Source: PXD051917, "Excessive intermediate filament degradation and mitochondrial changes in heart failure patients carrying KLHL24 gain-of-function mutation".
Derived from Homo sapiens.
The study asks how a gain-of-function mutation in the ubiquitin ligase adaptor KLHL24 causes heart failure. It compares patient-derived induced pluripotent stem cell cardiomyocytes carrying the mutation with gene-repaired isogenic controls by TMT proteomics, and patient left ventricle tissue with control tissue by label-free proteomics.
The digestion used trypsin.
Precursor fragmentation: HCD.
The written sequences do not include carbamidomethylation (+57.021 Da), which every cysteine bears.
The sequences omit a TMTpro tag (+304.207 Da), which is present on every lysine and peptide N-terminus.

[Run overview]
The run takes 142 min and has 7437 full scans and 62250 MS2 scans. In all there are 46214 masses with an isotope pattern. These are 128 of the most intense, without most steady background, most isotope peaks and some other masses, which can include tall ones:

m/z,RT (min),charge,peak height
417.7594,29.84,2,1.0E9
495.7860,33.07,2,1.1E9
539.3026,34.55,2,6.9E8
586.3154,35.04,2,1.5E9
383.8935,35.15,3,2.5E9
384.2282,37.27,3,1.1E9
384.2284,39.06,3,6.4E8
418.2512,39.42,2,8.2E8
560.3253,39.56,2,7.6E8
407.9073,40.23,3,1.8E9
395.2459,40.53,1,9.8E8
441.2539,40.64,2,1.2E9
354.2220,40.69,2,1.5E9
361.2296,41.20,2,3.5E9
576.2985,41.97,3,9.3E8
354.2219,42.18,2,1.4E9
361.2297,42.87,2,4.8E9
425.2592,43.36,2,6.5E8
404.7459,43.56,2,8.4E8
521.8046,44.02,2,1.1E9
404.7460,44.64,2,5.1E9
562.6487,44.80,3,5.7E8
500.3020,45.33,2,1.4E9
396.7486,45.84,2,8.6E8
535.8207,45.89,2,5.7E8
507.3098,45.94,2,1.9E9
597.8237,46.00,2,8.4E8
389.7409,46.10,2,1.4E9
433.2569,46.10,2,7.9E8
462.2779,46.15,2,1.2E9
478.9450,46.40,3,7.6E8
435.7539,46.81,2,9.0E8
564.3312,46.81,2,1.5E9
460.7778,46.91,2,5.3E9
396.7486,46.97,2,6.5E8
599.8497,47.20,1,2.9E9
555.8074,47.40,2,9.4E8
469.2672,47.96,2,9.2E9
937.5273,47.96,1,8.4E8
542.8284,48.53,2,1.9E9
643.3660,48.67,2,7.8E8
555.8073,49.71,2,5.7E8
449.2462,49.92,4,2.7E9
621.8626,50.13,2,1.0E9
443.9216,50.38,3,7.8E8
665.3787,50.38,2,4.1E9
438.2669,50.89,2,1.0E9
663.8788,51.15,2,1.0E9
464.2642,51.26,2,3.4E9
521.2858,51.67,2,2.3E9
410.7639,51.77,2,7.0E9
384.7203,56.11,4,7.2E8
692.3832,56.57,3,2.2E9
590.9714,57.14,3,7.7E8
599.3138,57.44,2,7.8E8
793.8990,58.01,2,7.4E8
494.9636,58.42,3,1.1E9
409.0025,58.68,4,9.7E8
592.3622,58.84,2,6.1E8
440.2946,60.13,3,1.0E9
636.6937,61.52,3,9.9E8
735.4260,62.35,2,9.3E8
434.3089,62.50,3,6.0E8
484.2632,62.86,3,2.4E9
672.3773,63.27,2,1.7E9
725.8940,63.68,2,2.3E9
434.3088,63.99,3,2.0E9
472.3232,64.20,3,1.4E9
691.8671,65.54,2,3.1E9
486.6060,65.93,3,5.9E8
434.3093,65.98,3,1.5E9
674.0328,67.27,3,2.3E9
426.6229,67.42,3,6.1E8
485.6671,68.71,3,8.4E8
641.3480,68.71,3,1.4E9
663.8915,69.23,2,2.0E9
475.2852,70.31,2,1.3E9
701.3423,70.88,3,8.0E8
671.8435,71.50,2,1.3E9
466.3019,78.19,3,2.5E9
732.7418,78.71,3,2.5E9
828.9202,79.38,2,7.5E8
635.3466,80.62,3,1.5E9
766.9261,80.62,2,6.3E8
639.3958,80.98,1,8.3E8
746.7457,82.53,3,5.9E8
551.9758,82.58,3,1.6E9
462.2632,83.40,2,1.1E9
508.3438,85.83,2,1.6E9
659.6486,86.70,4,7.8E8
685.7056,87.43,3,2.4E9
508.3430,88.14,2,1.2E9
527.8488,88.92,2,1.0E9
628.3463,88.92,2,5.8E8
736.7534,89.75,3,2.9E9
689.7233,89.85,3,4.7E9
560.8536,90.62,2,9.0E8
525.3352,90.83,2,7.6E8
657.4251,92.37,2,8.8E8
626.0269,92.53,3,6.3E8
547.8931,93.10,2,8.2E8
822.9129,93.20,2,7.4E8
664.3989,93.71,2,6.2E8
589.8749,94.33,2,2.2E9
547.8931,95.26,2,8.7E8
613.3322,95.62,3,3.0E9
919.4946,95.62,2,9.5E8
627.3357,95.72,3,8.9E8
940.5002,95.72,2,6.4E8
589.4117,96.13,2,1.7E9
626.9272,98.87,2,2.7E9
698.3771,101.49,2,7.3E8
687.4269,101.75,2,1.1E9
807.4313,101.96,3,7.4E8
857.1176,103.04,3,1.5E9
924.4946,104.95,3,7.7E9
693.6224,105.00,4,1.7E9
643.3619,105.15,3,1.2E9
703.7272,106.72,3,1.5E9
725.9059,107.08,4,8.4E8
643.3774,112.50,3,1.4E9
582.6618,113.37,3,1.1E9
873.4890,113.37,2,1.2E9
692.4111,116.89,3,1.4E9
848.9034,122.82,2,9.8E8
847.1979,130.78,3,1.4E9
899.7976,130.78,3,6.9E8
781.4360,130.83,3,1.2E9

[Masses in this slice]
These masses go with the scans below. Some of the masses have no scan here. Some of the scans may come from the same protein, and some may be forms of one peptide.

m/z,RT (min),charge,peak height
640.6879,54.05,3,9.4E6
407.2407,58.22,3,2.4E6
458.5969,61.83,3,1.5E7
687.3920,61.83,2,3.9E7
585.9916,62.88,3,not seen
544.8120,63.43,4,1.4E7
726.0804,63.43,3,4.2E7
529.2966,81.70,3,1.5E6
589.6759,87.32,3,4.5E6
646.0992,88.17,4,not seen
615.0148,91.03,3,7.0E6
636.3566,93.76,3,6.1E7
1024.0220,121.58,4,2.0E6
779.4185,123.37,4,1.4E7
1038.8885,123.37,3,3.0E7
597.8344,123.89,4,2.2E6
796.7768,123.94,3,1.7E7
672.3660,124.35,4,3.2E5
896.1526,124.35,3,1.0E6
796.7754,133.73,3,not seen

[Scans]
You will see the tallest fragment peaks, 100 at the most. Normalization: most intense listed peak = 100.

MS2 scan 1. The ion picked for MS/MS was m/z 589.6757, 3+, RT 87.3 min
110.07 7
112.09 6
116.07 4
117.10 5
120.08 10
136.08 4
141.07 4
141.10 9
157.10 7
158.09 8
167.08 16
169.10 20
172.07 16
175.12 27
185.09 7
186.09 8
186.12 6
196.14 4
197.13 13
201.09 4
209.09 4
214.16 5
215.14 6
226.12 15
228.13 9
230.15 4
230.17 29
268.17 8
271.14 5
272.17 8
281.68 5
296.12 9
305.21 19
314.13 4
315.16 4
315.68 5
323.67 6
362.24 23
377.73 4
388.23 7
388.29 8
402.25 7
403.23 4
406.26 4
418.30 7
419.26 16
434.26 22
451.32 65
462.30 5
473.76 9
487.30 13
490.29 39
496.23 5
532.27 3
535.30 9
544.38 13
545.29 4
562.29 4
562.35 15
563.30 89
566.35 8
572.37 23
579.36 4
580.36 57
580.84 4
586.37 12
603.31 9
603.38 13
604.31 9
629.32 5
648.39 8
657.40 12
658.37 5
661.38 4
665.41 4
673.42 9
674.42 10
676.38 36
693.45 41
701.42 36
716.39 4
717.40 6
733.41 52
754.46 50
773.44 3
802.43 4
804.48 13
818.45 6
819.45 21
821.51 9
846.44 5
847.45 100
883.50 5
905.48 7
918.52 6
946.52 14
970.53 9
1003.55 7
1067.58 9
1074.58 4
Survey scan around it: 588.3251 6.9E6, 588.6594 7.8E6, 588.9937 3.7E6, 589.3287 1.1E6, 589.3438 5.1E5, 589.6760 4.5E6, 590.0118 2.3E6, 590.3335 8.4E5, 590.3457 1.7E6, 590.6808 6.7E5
Best candidate: EEIGNVQLEK
Match confidence: high, 99%
Lower-ranked matches: none
Annotated peaks: b5 = 847.45, b2 = 563.30, y1 = 451.32, y2 = 580.36, b4 = 733.41, y3 = 693.45, b3 = 676.38, b1 = 434.26, a5 = 819.45, intact tag = 305.21, int. GN = 172.07, y2-H2O = 562.35, b6 = 946.52, y4-NH3 = 804.48, y4 = 821.51, a2 = 535.30, int. VQ = 228.13, a3 = 648.39, y4-H2O²⁺ = 402.25, a6 = 918.52, int. GNV = 271.14, b3-H2O = 658.37, y2-H2O²⁺ = 281.68, a1 = 406.26, b2-H2O = 545.29, b7 = 1074.58
Looks chimeric with: NAIANASTLAEVER (3+), giving y1 = 175.12, y3 = 403.23, b2 = 490.29, y4 = 532.27, y5 = 603.31, b3 = 603.38, b4 = 674.42, y6 = 716.39

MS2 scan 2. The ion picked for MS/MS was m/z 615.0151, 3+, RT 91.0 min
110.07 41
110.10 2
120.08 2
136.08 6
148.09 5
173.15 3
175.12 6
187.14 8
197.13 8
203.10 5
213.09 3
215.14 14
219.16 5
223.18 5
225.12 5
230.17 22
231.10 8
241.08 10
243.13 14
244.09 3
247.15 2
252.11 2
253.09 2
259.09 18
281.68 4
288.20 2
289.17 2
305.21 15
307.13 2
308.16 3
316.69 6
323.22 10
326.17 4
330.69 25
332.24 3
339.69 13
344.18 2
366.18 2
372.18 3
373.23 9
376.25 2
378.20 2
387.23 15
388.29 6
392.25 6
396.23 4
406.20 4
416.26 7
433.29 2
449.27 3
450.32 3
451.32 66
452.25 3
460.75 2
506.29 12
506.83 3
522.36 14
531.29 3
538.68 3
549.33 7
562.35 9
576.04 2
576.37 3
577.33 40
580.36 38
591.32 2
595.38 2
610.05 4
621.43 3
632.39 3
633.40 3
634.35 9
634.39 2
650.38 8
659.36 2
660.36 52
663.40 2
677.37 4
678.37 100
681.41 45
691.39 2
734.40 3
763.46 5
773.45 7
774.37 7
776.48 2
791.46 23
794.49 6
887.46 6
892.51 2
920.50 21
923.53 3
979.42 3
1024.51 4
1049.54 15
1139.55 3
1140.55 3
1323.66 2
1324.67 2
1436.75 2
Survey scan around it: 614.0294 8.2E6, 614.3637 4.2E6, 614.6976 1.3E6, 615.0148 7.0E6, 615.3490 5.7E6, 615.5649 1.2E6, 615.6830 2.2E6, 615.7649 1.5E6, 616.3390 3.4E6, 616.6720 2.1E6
Best candidate: SGGATIEELTEK
Match confidence: high, 99%
Lower-ranked matches: none
Annotated peaks: b5 = 678.37, y1 = 451.32, b5-H2O = 660.36, y3 = 681.41, b4 = 577.33, y2 = 580.36, b6 = 791.46, b7 = 920.50, int. EE = 259.09, intact tag = 305.21, b8 = 1049.54, int. IE = 243.13, int. TI = 215.14, b3 = 506.29, int. EE-H2O = 241.08, y2-H2O = 562.35, a5 = 650.38, int. TI-CO = 187.14, int. TI-H2O = 197.13, int. TE = 231.10, a4 = 549.33, b6-H2O = 773.45, b1 = 392.25, y4 = 794.49, int. IE-H2O = 225.12, int. TE-CO = 203.10, a6 = 763.46, int. TIE-H2O = 326.17, y2-H2O²⁺ = 281.68, b2 = 449.27, int. TE-H2O = 213.09, y5 = 923.53, int. IEE = 372.18, int. TIE = 344.18, y3-H2O = 663.40, y4-H2O = 776.48, a7 = 892.51

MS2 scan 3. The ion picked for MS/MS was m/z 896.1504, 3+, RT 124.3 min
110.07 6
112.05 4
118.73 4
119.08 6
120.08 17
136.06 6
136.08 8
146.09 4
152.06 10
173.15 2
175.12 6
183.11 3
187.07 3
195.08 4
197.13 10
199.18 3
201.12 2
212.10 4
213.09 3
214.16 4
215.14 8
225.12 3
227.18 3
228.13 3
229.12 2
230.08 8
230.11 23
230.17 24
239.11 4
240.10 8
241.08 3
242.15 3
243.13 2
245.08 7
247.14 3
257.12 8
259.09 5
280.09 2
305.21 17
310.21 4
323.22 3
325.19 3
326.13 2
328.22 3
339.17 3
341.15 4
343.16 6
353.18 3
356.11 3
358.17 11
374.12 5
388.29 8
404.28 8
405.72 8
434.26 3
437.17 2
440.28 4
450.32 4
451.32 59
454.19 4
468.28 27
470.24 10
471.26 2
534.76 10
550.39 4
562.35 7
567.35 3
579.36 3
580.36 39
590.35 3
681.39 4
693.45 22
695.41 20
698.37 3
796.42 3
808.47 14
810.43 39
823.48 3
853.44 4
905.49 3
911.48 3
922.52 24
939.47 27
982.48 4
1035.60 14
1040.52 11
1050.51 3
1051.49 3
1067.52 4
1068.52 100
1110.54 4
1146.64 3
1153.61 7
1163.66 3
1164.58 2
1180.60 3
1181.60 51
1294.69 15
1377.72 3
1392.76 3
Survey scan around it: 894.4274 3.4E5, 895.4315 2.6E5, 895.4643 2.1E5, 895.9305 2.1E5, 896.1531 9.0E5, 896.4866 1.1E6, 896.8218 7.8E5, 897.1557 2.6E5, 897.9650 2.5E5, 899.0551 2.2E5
Best candidate: YLNDEELITQQLNDLEK
Match confidence: high, 99%
Lower-ranked matches: none
Annotated peaks: b6 = 1068.52, y1 = 451.32, b7 = 1181.60, y2 = 580.36, b4 = 810.43, b1 = 468.28, b5 = 939.47, y5 = 922.52, int. TQ = 230.11, y3 = 693.45, b3 = 695.41, intact tag = 305.21, b8 = 1294.69, y4 = 808.47, y6 = 1035.60, a6 = 1040.52, int. TQQ = 358.17, int. IT-H2O = 197.13, int. IT = 215.14, imm. Y = 136.08, int. QQ = 257.12, int. ND = 230.08, y2-H2O = 562.35, int. DE = 245.08, a7 = 1153.61, int. LND = 343.16, int. EE = 259.09, int. DEE = 374.12, int. QL-CO = 214.16, int. TQ-H2O = 212.10, a1 = 440.28, int. LIT-H2O = 310.21, int. LN = 228.13, int. LI = 227.18, y5-NH3 = 905.49, y9 = 1392.76, int. LI-CO = 199.18, int. EE-H2O = 241.08, int. QL = 242.15, b6-NH3 = 1051.49, a5 = 911.48, b9-H2O = 1377.72, int. LIT = 328.22, int. EL-H2O = 225.12, y7-NH3 = 1146.64, b6-H2O = 1050.51, y7 = 1163.66, int. DEE-H2O = 356.11, int. DL = 229.12, b7-NH3 = 1164.58, int. DL-CO = 201.12, int. EL = 243.13, int. ITQQ = 471.26

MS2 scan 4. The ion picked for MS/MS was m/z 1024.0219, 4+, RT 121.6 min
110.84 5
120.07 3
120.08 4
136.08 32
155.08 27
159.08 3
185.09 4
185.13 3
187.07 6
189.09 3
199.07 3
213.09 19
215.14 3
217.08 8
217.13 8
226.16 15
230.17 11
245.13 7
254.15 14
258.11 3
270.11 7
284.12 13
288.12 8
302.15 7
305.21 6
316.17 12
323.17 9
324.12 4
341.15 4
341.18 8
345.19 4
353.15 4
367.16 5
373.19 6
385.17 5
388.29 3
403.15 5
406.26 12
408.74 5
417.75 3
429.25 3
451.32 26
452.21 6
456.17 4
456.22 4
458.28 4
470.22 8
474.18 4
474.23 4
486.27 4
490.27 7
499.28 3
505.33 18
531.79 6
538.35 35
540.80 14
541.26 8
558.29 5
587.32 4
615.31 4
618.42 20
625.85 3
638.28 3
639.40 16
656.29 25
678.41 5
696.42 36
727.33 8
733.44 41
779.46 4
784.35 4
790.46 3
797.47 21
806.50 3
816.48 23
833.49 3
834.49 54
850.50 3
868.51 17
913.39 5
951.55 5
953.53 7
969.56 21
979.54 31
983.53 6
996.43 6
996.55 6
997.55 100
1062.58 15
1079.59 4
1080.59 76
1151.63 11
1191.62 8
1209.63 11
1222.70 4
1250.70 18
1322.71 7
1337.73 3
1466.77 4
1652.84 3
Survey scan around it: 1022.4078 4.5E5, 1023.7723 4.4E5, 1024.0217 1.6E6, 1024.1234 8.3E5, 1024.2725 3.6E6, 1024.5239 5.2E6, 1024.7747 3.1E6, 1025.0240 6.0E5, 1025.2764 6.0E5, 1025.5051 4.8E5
Best candidate: TVLDTYPGVSEADAGETLSSTGPFALEPDATGTSK
Match confidence: high, 99%
Lower-ranked matches: none
Annotated peaks: b6 = 997.55, y8 = 1080.59, b5 = 834.49, b4 = 733.44, y4 = 696.42, y2 = 538.35, imm. Y = 136.08, b6-H2O = 979.54, int. PG = 155.08, y1 = 451.32, b5-H2O = 816.48, a6 = 969.56, y5 = 797.47, b3 = 618.42, int. PD = 213.09, b9 = 1250.70, b2 = 505.33, y6 = 868.51, y3 = 639.40, y8-H2O = 1062.58, y8²⁺ = 540.80, int. PGV = 254.15, int. PDA = 284.12, int. PFA = 316.17, b1 = 406.26, y9 = 1209.63, b8 = 1151.63, int. SEA = 288.12, int. PF-CO = 217.13, int. PGVSEA = 541.26, int. PGVSE = 470.22, int. DT = 217.08, int. PGVS = 341.18, y9-H2O = 1191.62, int. GPF = 302.15, int. PF = 245.13, y10 = 1322.71, int. SEA-H2O = 270.11, y7 = 983.53, int. AD = 187.07, intact tag = 305.21, int. GPFA = 373.19, y8-H2O²⁺ = 531.79, y4-H2O = 678.41, int. PFALE = 558.29, int. PDAT = 385.17, int. SEAD = 403.15, int. PD-CO = 185.09, a9 = 1222.70, imm. F = 120.08, y5-H2O = 779.46, b11 = 1466.77, b13 = 1652.84, int. PFAL = 429.25, int. TG = 159.08, int. ADA = 258.11, int. AL = 185.13, y6-H2O = 850.50, int. ST = 189.09, int. DT-H2O = 199.07, b10 = 1337.73, a5 = 806.50, int. TL = 215.14

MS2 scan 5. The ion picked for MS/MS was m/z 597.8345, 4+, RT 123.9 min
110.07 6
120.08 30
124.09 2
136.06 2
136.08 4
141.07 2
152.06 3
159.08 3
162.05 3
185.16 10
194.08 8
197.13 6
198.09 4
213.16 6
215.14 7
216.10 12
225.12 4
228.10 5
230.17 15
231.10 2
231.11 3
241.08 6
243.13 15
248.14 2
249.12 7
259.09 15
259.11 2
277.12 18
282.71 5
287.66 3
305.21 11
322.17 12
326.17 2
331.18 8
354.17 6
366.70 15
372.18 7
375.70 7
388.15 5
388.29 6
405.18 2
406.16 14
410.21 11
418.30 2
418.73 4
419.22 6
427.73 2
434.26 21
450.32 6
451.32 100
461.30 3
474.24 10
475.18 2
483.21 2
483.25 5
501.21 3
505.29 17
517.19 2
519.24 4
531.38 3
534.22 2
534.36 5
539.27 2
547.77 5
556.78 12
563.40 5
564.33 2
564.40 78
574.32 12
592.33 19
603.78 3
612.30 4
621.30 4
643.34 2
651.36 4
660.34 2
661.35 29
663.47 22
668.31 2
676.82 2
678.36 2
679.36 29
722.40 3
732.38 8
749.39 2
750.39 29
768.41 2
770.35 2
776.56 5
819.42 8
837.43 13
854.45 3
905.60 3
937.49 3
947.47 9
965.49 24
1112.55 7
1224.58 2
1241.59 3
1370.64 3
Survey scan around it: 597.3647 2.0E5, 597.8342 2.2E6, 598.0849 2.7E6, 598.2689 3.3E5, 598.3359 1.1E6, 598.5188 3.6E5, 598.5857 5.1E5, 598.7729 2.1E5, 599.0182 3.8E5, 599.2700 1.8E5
Best candidate: EASSASQFEELEIVLK
Match confidence: high, 99%
Lower-ranked matches: none
Annotated peaks: y1 = 451.32, y2 = 564.40, imm. F = 120.08, b4-H2O = 661.35, b5 = 750.39, b4 = 679.36, b7 = 965.49, y3 = 663.47, b1 = 434.26, b3 = 592.33, int. FE = 277.12, b2 = 505.29, int. EL = 243.13, int. EE = 259.09, int. FEE = 406.16, b6 = 837.43, int. SQ = 216.10, b3-H2O = 574.32, intact tag = 305.21, int. IV-CO = 185.16, b7-H2O = 947.47, b5-H2O = 732.38, b6-H2O = 819.42, int. FE-CO = 249.12, int. EEL = 372.18, b8 = 1112.55, int. EL-CO = 215.14, int. EE-H2O = 241.08, int. IV = 213.16, int. EEL-H2O = 354.17, y4 = 776.56, int. FEE-H2O = 388.15, y2²⁺ = 282.71, int. EL-H2O = 225.12, int. FEEL = 519.24, int. SQ-H2O = 198.09, a4 = 651.36, a7 = 937.49, int. AS = 159.08, b10 = 1370.64, a5 = 722.40, int. EELE = 501.21, b9 = 1241.59, y5 = 905.60, a3 = 564.33, int. AS-H2O = 141.07, int. FE-H2O = 259.11, int. QFEE = 534.22, int. EE-CO = 231.10, int. QFE = 405.18

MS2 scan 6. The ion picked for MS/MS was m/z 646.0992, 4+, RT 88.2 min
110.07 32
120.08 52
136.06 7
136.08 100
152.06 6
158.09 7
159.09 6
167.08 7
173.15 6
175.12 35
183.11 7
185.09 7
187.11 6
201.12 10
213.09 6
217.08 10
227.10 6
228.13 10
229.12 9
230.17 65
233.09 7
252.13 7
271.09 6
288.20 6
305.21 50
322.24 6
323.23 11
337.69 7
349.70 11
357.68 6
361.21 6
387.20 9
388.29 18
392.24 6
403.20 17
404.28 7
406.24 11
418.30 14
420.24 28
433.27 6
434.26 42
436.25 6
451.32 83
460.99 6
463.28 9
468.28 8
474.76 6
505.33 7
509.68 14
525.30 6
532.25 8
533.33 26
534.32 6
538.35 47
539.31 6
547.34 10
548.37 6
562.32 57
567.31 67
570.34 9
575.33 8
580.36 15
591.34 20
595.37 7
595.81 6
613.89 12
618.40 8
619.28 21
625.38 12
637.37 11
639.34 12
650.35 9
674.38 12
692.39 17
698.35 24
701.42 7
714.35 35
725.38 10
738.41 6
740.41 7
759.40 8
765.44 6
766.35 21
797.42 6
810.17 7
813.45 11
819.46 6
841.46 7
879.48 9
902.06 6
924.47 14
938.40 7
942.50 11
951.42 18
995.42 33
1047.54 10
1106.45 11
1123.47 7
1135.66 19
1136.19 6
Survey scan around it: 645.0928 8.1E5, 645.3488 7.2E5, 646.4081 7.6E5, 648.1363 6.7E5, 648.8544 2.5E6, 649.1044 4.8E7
Best candidate: EQPPGYAIDTVQVNGQEK
Match confidence: fairly high, 90%
Lower-ranked matches: none
Annotated peaks: imm. Y = 136.08, y1 = 451.32, b2 = 562.32, intact tag = 305.21, b1 = 434.26, y2 = 580.36, b5 = 813.45, b7 = 1047.54, y5 = 879.48, int. PPG = 252.13, a2 = 534.32, b4-H2O = 738.41, y4 = 765.44

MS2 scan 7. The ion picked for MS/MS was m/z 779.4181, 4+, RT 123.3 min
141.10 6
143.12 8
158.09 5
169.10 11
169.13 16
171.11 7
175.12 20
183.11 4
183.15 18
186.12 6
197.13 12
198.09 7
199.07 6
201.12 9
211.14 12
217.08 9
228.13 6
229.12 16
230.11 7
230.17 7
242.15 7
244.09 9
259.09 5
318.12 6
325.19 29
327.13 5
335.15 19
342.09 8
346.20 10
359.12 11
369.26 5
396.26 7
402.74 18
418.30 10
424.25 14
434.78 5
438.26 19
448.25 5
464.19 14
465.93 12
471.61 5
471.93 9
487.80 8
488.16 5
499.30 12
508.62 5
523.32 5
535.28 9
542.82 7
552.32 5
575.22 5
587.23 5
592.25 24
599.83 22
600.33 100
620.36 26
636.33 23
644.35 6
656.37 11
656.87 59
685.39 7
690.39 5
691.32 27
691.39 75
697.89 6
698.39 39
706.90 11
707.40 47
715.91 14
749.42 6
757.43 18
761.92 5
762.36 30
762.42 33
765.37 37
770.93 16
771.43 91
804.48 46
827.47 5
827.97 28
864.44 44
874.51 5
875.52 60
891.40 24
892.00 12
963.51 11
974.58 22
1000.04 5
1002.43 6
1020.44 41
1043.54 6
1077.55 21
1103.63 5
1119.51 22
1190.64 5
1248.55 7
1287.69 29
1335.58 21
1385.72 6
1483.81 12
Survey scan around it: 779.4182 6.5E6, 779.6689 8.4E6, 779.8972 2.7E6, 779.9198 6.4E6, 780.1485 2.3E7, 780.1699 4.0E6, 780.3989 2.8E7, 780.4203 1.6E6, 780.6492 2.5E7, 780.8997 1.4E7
Best candidate: LSDALAVEDDQVAPVPLNVVETSSSVR
Match confidence: high, 99%
Lower-ranked matches: none
Annotated peaks: b4 = 691.39, b6 = 875.52, b5 = 804.48, y8 = 864.44, y7 = 765.37, int. PLN = 325.19, y12 = 1287.69, b3 = 620.36, y6 = 636.33, b7 = 974.58, y10 = 1077.55, y1 = 175.12, int. VPLN = 424.25, y14 = 1483.81, int. DDQ = 359.12, y9 = 963.51, b1 = 418.30, y5 = 535.28, y12²⁺ = 644.35, int. EDDQ = 488.16, b8 = 1103.63, y4 = 448.25, int. PLNVV = 523.32, y1-NH3 = 158.09, y16²⁺ = 827.47, y11 = 1190.64
Looks chimeric with: KMESDLTQLQSEVEEAVQECR (4+), giving y2 = 335.15, y3 = 464.19, y4 = 592.25, y5 = 691.32, y6 = 762.36, y7 = 891.40, y8 = 1020.44, y9 = 1119.51, y10 = 1248.55, y11 = 1335.58

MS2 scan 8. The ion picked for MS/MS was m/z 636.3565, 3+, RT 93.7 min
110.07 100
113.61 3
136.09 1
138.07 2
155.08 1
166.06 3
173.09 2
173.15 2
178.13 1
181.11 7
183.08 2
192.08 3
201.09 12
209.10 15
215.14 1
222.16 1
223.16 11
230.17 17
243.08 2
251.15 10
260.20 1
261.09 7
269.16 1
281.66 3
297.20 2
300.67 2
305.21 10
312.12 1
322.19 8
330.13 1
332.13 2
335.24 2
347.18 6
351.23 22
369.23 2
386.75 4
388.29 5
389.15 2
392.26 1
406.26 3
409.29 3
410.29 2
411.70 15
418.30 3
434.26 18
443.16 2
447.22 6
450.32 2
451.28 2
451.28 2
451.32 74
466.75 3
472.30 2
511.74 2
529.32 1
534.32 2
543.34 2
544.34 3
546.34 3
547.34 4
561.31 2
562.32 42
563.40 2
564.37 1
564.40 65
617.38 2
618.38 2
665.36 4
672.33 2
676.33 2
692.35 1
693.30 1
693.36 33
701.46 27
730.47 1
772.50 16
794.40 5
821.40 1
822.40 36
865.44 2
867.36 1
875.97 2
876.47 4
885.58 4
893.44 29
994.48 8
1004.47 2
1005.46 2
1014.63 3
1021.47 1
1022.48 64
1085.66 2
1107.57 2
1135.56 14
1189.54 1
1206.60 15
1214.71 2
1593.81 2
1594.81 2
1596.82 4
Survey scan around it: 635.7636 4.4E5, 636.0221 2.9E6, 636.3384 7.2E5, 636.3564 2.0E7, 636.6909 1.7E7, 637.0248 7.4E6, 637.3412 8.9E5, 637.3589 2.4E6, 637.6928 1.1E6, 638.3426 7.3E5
Best candidate: EQMEAEIAHLK
Match confidence: high, 99%
Lower-ranked matches: none
Annotated peaks: imm. H = 110.07, y1 = 451.32, y2 = 564.40, b6 = 1022.48, b2 = 562.32, b4 = 822.40, b3 = 693.36, b5 = 893.44, y3 = 701.46, y3²⁺ = 351.23, b1 = 434.26, y4 = 772.50, int. AH = 209.10, b8 = 1206.60, b7 = 1135.56, int. EA = 201.09, int. HL-CO = 223.16, intact tag = 305.21, int. HL = 251.15, a6 = 994.48, int. IAH = 322.19, int. AH-CO = 181.11, int. ME = 261.09, a4 = 794.40, y5 = 885.58, a3 = 665.36, y4²⁺ = 386.75, a1 = 406.26, y6 = 1014.63, a5 = 865.44, a2 = 534.32, b9²⁺ = 672.33, int. MEA = 332.13, y7 = 1085.66, y7²⁺ = 543.34, int. QME = 389.15, b6-NH3 = 1005.46, int. EA-H2O = 183.08, b3-NH3 = 676.33, y8 = 1214.71, b6-H2O = 1004.47, int. EA-CO = 173.09, int. ME-H2O = 243.08, a7 = 1107.57, int. EAE-H2O = 312.12, int. EAE = 330.13

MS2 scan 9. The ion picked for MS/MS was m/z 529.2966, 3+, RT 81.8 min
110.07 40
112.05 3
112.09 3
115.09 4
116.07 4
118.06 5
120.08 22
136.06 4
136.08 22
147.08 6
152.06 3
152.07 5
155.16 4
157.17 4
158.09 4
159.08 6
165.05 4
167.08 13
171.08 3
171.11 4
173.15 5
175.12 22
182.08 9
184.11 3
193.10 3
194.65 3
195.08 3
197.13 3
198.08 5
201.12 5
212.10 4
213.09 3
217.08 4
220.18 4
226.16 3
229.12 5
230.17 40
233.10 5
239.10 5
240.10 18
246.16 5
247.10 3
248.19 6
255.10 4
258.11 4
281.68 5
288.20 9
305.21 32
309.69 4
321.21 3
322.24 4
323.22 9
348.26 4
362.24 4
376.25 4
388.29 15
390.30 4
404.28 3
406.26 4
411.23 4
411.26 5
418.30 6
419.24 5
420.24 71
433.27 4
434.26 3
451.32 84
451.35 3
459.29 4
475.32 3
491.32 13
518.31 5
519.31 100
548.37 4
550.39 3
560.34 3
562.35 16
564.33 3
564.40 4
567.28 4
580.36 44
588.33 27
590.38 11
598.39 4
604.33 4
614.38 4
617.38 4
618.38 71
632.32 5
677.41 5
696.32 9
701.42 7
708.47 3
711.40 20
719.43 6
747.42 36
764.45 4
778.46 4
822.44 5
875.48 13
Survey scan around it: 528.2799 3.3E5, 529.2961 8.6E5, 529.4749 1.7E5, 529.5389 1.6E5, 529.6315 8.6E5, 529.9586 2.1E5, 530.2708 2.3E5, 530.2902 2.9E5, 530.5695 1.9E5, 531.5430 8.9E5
Best candidate: DVVEQMEK
Match confidence: high, 99%
Lower-ranked matches: none
Annotated peaks: b2 = 519.31, y1 = 451.32, b3 = 618.38, b1 = 420.24, y2 = 580.36, b4 = 747.42, intact tag = 305.21, y3 = 711.40, int. EQ-H2O = 240.10, y2-H2O = 562.35, a2 = 491.32, b5 = 875.48, a3 = 590.38, a4 = 719.43, int. VE-CO = 201.12, y4-NH3 = 822.44, y2-H2O²⁺ = 281.68, int. VE = 229.12, int. EQ = 258.11, y4-H2O²⁺ = 411.23, y1²⁺ = 226.16

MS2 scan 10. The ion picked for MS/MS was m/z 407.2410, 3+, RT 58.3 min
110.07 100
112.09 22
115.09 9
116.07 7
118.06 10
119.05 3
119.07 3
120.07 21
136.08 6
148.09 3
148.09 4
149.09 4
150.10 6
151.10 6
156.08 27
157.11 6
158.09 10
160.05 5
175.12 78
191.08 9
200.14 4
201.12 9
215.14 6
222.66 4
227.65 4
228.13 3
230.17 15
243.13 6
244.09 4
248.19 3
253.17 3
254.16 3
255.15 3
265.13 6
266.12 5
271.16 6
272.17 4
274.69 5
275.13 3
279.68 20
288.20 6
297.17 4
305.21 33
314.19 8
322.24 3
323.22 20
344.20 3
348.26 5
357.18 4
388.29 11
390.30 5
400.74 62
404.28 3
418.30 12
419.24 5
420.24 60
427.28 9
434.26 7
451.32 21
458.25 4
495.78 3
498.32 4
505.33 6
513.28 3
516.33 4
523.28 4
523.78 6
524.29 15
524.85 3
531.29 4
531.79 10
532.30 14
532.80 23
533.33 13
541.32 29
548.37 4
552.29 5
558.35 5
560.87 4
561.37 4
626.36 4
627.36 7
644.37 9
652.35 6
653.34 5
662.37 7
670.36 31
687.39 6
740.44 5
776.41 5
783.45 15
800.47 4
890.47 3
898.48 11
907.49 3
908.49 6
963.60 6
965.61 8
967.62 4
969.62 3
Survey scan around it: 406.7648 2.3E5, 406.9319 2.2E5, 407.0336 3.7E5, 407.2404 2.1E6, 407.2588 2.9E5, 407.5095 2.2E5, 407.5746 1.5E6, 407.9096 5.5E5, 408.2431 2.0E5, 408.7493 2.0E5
Best candidate: DIENLRR
Match confidence: high, 99%
Lower-ranked matches: none
Annotated peaks: y1 = 175.12, y6²⁺ = 400.74, b1 = 420.24, intact tag = 305.21, y5-NH3 = 670.36, y4-NH3 = 541.32, imm. R-NH3 = 112.09, y4²⁺ = 279.68, y6-NH3 = 783.45, b2 = 533.33, y1-NH3 = 158.09, y3-NH3 = 427.28, y2-NH3 = 314.19, b3 = 662.37, y4-NH3²⁺ = 271.16, y5 = 687.39, y1-H2O = 157.11, a2 = 505.33, y4 = 558.35, b4 = 776.41, y3²⁺ = 222.66, y6 = 800.47, int. IEN = 357.18, int. ENLR = 513.28, y5²⁺ = 344.20

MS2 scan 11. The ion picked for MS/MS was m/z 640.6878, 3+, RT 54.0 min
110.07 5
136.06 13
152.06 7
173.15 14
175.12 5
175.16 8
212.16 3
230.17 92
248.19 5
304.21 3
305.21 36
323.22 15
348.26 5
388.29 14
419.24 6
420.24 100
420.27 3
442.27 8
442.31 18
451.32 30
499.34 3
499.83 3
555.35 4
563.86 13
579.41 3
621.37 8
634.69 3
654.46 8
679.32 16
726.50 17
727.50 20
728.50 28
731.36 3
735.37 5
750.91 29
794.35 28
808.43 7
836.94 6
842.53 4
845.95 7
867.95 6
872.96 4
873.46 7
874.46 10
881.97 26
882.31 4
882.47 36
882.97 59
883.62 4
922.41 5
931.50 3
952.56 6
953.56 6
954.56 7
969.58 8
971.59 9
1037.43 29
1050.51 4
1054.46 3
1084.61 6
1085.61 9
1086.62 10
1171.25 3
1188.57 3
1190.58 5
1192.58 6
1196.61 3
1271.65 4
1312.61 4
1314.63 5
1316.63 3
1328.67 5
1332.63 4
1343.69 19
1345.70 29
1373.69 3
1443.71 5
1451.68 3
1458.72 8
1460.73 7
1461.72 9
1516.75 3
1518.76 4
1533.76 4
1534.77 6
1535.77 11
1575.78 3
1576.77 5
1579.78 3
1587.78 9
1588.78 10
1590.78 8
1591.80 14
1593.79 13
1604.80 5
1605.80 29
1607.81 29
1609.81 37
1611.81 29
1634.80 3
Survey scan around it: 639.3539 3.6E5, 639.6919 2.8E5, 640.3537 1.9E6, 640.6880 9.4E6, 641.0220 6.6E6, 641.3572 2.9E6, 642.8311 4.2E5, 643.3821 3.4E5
Best candidate: N[Deamidated]GSDDQDKK
Match confidence: high, 99%
Lower-ranked matches: none
Annotated peaks: b1 = 420.24, intact tag = 305.21, y1 = 451.32, b7 = 1037.43, y8²⁺ = 750.91, b5 = 794.35, y2²⁺ = 442.31, b4 = 679.32, y4²⁺ = 563.86, y5²⁺ = 621.37, b6 = 922.41, b8²⁺ = 735.37, y2 = 883.62, y4-NH3²⁺ = 555.35, y3²⁺ = 499.83, precursor-H2O³⁺ = 634.69

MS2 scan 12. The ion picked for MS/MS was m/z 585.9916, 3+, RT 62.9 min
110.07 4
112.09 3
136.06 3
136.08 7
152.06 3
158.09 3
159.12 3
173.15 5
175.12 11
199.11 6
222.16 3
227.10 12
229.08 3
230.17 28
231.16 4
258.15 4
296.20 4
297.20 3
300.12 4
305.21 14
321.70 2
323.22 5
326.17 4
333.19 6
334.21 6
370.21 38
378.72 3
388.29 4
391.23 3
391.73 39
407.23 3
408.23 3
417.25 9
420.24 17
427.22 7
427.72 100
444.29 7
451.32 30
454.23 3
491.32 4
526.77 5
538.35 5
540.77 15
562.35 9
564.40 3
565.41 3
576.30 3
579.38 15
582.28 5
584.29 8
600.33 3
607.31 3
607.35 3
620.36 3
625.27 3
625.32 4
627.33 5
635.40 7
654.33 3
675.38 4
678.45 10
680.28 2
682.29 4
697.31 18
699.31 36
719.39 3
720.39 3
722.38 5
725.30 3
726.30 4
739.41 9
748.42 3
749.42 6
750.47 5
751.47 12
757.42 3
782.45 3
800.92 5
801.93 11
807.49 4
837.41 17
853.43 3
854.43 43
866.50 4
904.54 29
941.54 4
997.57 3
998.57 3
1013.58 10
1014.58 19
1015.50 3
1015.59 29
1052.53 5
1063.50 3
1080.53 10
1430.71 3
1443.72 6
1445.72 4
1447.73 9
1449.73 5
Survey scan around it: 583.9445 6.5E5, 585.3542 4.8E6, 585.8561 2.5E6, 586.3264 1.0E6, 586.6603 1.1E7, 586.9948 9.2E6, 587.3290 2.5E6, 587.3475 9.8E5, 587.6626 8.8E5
Best candidate: SVESTSPEPSK
Match confidence: fairly high, 90%
Lower-ranked matches: none
Annotated peaks: y1 = 451.32, intact tag = 305.21, y3 = 635.40, y2 = 538.35, b2 = 491.32, b3 = 620.36
Looks chimeric with: RYDDPEVQK (3+), giving y2 = 579.38, y3 = 678.45, b3 = 739.41, y4 = 807.49, b4 = 854.43, y5 = 904.54, b6 = 1080.53

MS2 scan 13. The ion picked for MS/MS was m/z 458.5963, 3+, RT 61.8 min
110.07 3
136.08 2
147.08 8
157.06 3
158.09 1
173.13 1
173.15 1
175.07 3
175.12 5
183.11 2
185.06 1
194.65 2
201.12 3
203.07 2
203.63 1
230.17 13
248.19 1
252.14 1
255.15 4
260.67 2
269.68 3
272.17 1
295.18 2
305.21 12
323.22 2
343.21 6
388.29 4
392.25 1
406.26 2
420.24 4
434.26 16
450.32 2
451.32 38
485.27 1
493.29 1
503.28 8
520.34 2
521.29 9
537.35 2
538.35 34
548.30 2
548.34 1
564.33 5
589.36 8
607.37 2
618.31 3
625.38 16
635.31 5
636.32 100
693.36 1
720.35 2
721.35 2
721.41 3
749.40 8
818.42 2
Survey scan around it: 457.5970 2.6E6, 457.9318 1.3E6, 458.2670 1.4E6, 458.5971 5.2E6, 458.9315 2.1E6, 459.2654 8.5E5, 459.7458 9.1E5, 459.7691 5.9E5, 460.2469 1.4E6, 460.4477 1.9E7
Best candidate: ESDLSSK
Match confidence: high, 99%
Lower-ranked matches: none
Annotated peaks: b3 = 636.32, y1 = 451.32, y2 = 538.35, y3 = 625.38, b1 = 434.26, intact tag = 305.21, b2 = 521.29, b4 = 749.40, b2-H2O = 503.28, int. SS-CO = 147.08, a4 = 721.41, b3-H2O = 618.31, y2²⁺ = 269.68, int. SS = 175.07, int. LS = 201.12, int. SS-H2O = 157.06, a1 = 406.26, b5-H2O = 818.42, y3-H2O = 607.37, int. LS-H2O = 183.11, y2-H2O = 520.34, int. SD = 203.07, y2-H2O²⁺ = 260.67, int. LS-CO = 173.13, a2 = 493.29, int. SD-H2O = 185.06

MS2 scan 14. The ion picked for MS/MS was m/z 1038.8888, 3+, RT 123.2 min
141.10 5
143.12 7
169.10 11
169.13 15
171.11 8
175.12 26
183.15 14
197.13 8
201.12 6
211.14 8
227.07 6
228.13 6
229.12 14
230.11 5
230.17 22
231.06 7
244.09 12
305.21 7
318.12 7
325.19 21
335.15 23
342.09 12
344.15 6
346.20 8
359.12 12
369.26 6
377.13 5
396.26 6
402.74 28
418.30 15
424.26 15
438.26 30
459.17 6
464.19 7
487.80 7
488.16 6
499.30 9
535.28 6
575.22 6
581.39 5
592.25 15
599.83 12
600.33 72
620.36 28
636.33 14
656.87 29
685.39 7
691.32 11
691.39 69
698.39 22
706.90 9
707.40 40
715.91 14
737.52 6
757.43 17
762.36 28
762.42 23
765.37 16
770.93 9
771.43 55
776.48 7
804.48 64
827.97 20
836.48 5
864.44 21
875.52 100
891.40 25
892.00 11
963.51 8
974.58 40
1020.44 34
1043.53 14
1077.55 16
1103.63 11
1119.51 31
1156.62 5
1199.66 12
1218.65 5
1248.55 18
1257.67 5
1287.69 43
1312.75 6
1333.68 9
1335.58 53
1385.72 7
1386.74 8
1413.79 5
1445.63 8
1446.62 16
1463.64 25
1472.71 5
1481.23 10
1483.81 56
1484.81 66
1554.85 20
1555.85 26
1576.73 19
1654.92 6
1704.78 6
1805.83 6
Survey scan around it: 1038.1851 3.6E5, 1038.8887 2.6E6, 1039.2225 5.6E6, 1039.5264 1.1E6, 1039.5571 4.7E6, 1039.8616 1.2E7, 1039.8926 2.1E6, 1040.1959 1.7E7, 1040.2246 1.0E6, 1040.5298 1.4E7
Same neutral mass as scan 7, at another charge and at about the same time. Recurring here: that scan's y5, y6, y7, y8, y9, y10, y12 and y14.
Best candidate: LSDALAVEDDQVAPVPLNVVETSSSVR
Match confidence: high, 99%
Lower-ranked matches: none
Annotated peaks: b6 = 875.52, b4 = 691.39, y14+i = 1484.81, b5 = 804.48, y14 = 1483.81, y12 = 1287.69, b7 = 974.58, b3 = 620.36, y15+i = 1555.85, y1 = 175.12, int. PLN = 325.19, y8 = 864.44, y15 = 1554.85, y7 = 765.37, y10 = 1077.55, b1 = 418.30, int. VPLN = 424.26, y6 = 636.33, int. DDQ = 359.12, b8 = 1103.63, b10 = 1333.68, y9 = 963.51, intact tag = 305.21, a5 = 776.48, y5 = 535.28, int. VED = 344.15, int. EDDQ = 488.16, int. VEDD = 459.17, b9 = 1218.65
Looks chimeric with: KMESDLTQLQSEVEEAVQECR (3+), giving y2 = 335.15, y3 = 464.19, y4 = 592.25, y5 = 691.32, y6 = 762.36, y7 = 891.40, y8 = 1020.44, y9 = 1119.51, b5 = 1199.66, y10 = 1248.55, b6 = 1312.75, y11 = 1335.58, b7 = 1413.79, y12 = 1463.64, y13 = 1576.73, b9 = 1654.92, y14 = 1704.78, y15 = 1805.83

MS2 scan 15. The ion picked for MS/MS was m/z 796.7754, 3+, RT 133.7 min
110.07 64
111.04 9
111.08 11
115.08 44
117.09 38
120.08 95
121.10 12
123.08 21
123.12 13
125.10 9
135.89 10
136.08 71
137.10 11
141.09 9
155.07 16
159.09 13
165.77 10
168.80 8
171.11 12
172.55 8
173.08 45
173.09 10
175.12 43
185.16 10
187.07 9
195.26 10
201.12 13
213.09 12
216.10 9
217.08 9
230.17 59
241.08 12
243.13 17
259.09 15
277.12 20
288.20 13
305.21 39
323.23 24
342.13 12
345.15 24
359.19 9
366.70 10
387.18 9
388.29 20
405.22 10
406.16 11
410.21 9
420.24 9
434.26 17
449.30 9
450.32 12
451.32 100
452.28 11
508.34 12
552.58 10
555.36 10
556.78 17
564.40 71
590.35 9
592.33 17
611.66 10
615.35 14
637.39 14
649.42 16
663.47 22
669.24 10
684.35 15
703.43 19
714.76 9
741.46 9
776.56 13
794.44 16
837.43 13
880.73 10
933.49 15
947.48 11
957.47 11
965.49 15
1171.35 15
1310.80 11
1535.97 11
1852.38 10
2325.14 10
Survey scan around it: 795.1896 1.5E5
The same neutral mass as scan 5, at another charge, but 10 min later. Shared peaks include scan 5's b1, b3, b6, b7, y1, y2, y3 and y4.
Best candidate: EASSASQFEELEIVLK
Match confidence: high, 99%
Lower-ranked matches: none
Annotated peaks: y1 = 451.32, imm. F = 120.08, y2 = 564.40, intact tag = 305.21, y3 = 663.47, b1 = 434.26, b3 = 592.33, b7 = 965.49, b6 = 837.43, y4 = 776.56, int. FEE = 406.16, b7-H2O = 947.48

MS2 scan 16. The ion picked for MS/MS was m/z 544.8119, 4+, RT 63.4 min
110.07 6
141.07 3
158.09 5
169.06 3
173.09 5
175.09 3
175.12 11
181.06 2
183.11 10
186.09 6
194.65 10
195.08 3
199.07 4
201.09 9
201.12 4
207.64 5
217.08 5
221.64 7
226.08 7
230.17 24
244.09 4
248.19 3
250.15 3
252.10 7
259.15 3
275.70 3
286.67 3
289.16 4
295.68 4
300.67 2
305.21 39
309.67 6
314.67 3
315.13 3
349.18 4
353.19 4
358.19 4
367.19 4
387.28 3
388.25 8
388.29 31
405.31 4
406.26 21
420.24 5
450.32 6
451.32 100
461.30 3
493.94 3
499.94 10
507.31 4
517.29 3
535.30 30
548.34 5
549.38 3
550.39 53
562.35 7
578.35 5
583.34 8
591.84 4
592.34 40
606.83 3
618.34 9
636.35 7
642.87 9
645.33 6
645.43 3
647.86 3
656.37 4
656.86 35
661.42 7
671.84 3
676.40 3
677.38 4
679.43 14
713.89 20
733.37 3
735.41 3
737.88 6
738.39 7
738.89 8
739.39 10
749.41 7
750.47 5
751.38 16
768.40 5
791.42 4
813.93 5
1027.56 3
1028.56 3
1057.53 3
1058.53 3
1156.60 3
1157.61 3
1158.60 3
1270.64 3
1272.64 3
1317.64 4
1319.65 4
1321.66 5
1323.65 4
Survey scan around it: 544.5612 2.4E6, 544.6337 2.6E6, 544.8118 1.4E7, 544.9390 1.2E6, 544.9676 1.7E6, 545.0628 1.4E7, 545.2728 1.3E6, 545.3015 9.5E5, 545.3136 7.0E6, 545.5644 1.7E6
Best candidate: TETDKENAEVK
Match confidence: high, 99%
Lower-ranked matches: none
Annotated peaks: y1 = 451.32, y2 = 550.39, b5²⁺ = 592.34, intact tag = 305.21, b6²⁺ = 656.86, b2 = 535.30, b1 = 406.26, b7²⁺ = 713.89, b4 = 751.38, y3 = 679.43, b3-H2O = 618.34, int. AE = 201.09, b5-H2O²⁺ = 583.34, y3-H2O = 661.42, b3 = 636.35, b8²⁺ = 749.41, int. EN-H2O = 226.08, int. KE = 562.35, int. NA = 186.09, int. DK = 548.34, int. AE-CO = 173.09, int. TD = 217.08, b9²⁺ = 813.93, y4 = 750.47, int. NA-CO = 158.09, int. EN = 244.09, int. DKE = 677.38, a2 = 507.31, int. DKEN = 791.42, int. TD-H2O = 199.07, b6-H2O²⁺ = 647.86, b4-H2O = 733.37, int. KEN = 676.40, int. ENA = 315.13, y2²⁺ = 275.70, b2-H2O = 517.29

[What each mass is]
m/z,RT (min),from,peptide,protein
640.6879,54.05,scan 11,N[Deamidated]GSDDQDKK,KTN1
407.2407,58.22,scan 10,DIENLRR,KTN1
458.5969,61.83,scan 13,ESDLSSK,KTN1
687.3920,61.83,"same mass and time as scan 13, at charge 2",ESDLSSK,KTN1
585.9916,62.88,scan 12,SVESTSPEPSK,SON
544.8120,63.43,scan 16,TETDKENAEVK,KTN1
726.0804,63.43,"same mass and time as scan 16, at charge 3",TETDKENAEVK,KTN1
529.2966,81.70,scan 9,DVVEQMEK,KTN1
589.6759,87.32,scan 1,EEIGNVQLEK,KTN1
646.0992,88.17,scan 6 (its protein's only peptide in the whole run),EQPPGYAIDTVQVNGQEK,RHOT2 (rests on one peptide)
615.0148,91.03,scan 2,SGGATIEELTEK,SON
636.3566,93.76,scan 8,EQMEAEIAHLK,KTN1
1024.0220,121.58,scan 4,TVLDTYPGVSEADAGETLSSTGPFALEPDATGTSK,SON
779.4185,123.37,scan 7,LSDALAVEDDQVAPVPLNVVETSSSVR,KTN1
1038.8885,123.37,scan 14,LSDALAVEDDQVAPVPLNVVETSSSVR,KTN1
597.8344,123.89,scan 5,EASSASQFEELEIVLK,KTN1
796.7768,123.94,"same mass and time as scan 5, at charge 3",EASSASQFEELEIVLK,KTN1
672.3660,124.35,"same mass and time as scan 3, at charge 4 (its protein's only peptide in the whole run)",YLNDEELITQQLNDLEK,SRCIN1 (rests on one peptide)
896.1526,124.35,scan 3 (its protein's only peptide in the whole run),YLNDEELITQQLNDLEK,SRCIN1 (rests on one peptide)
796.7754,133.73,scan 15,EASSASQFEELEIVLK,KTN1

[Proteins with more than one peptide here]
- Scans 1, 5, 7, 8, 9, 10, 11, 13, 14, 15 and 16: 9 peptides of Kinectin (KTN1, Q86UP2). These scans cover residues 86-112, 172-180, 273-283, 413-423, 728-735, 843-852, 921-936, 953-959 and 1198-1204 of its 1357 residues.
- Scans 2, 4 and 12: 3 peptides of Protein SON (SON, P18583). These scans cover residues 278-288, 1576-1610 and 2097-2108 of its 2426 residues.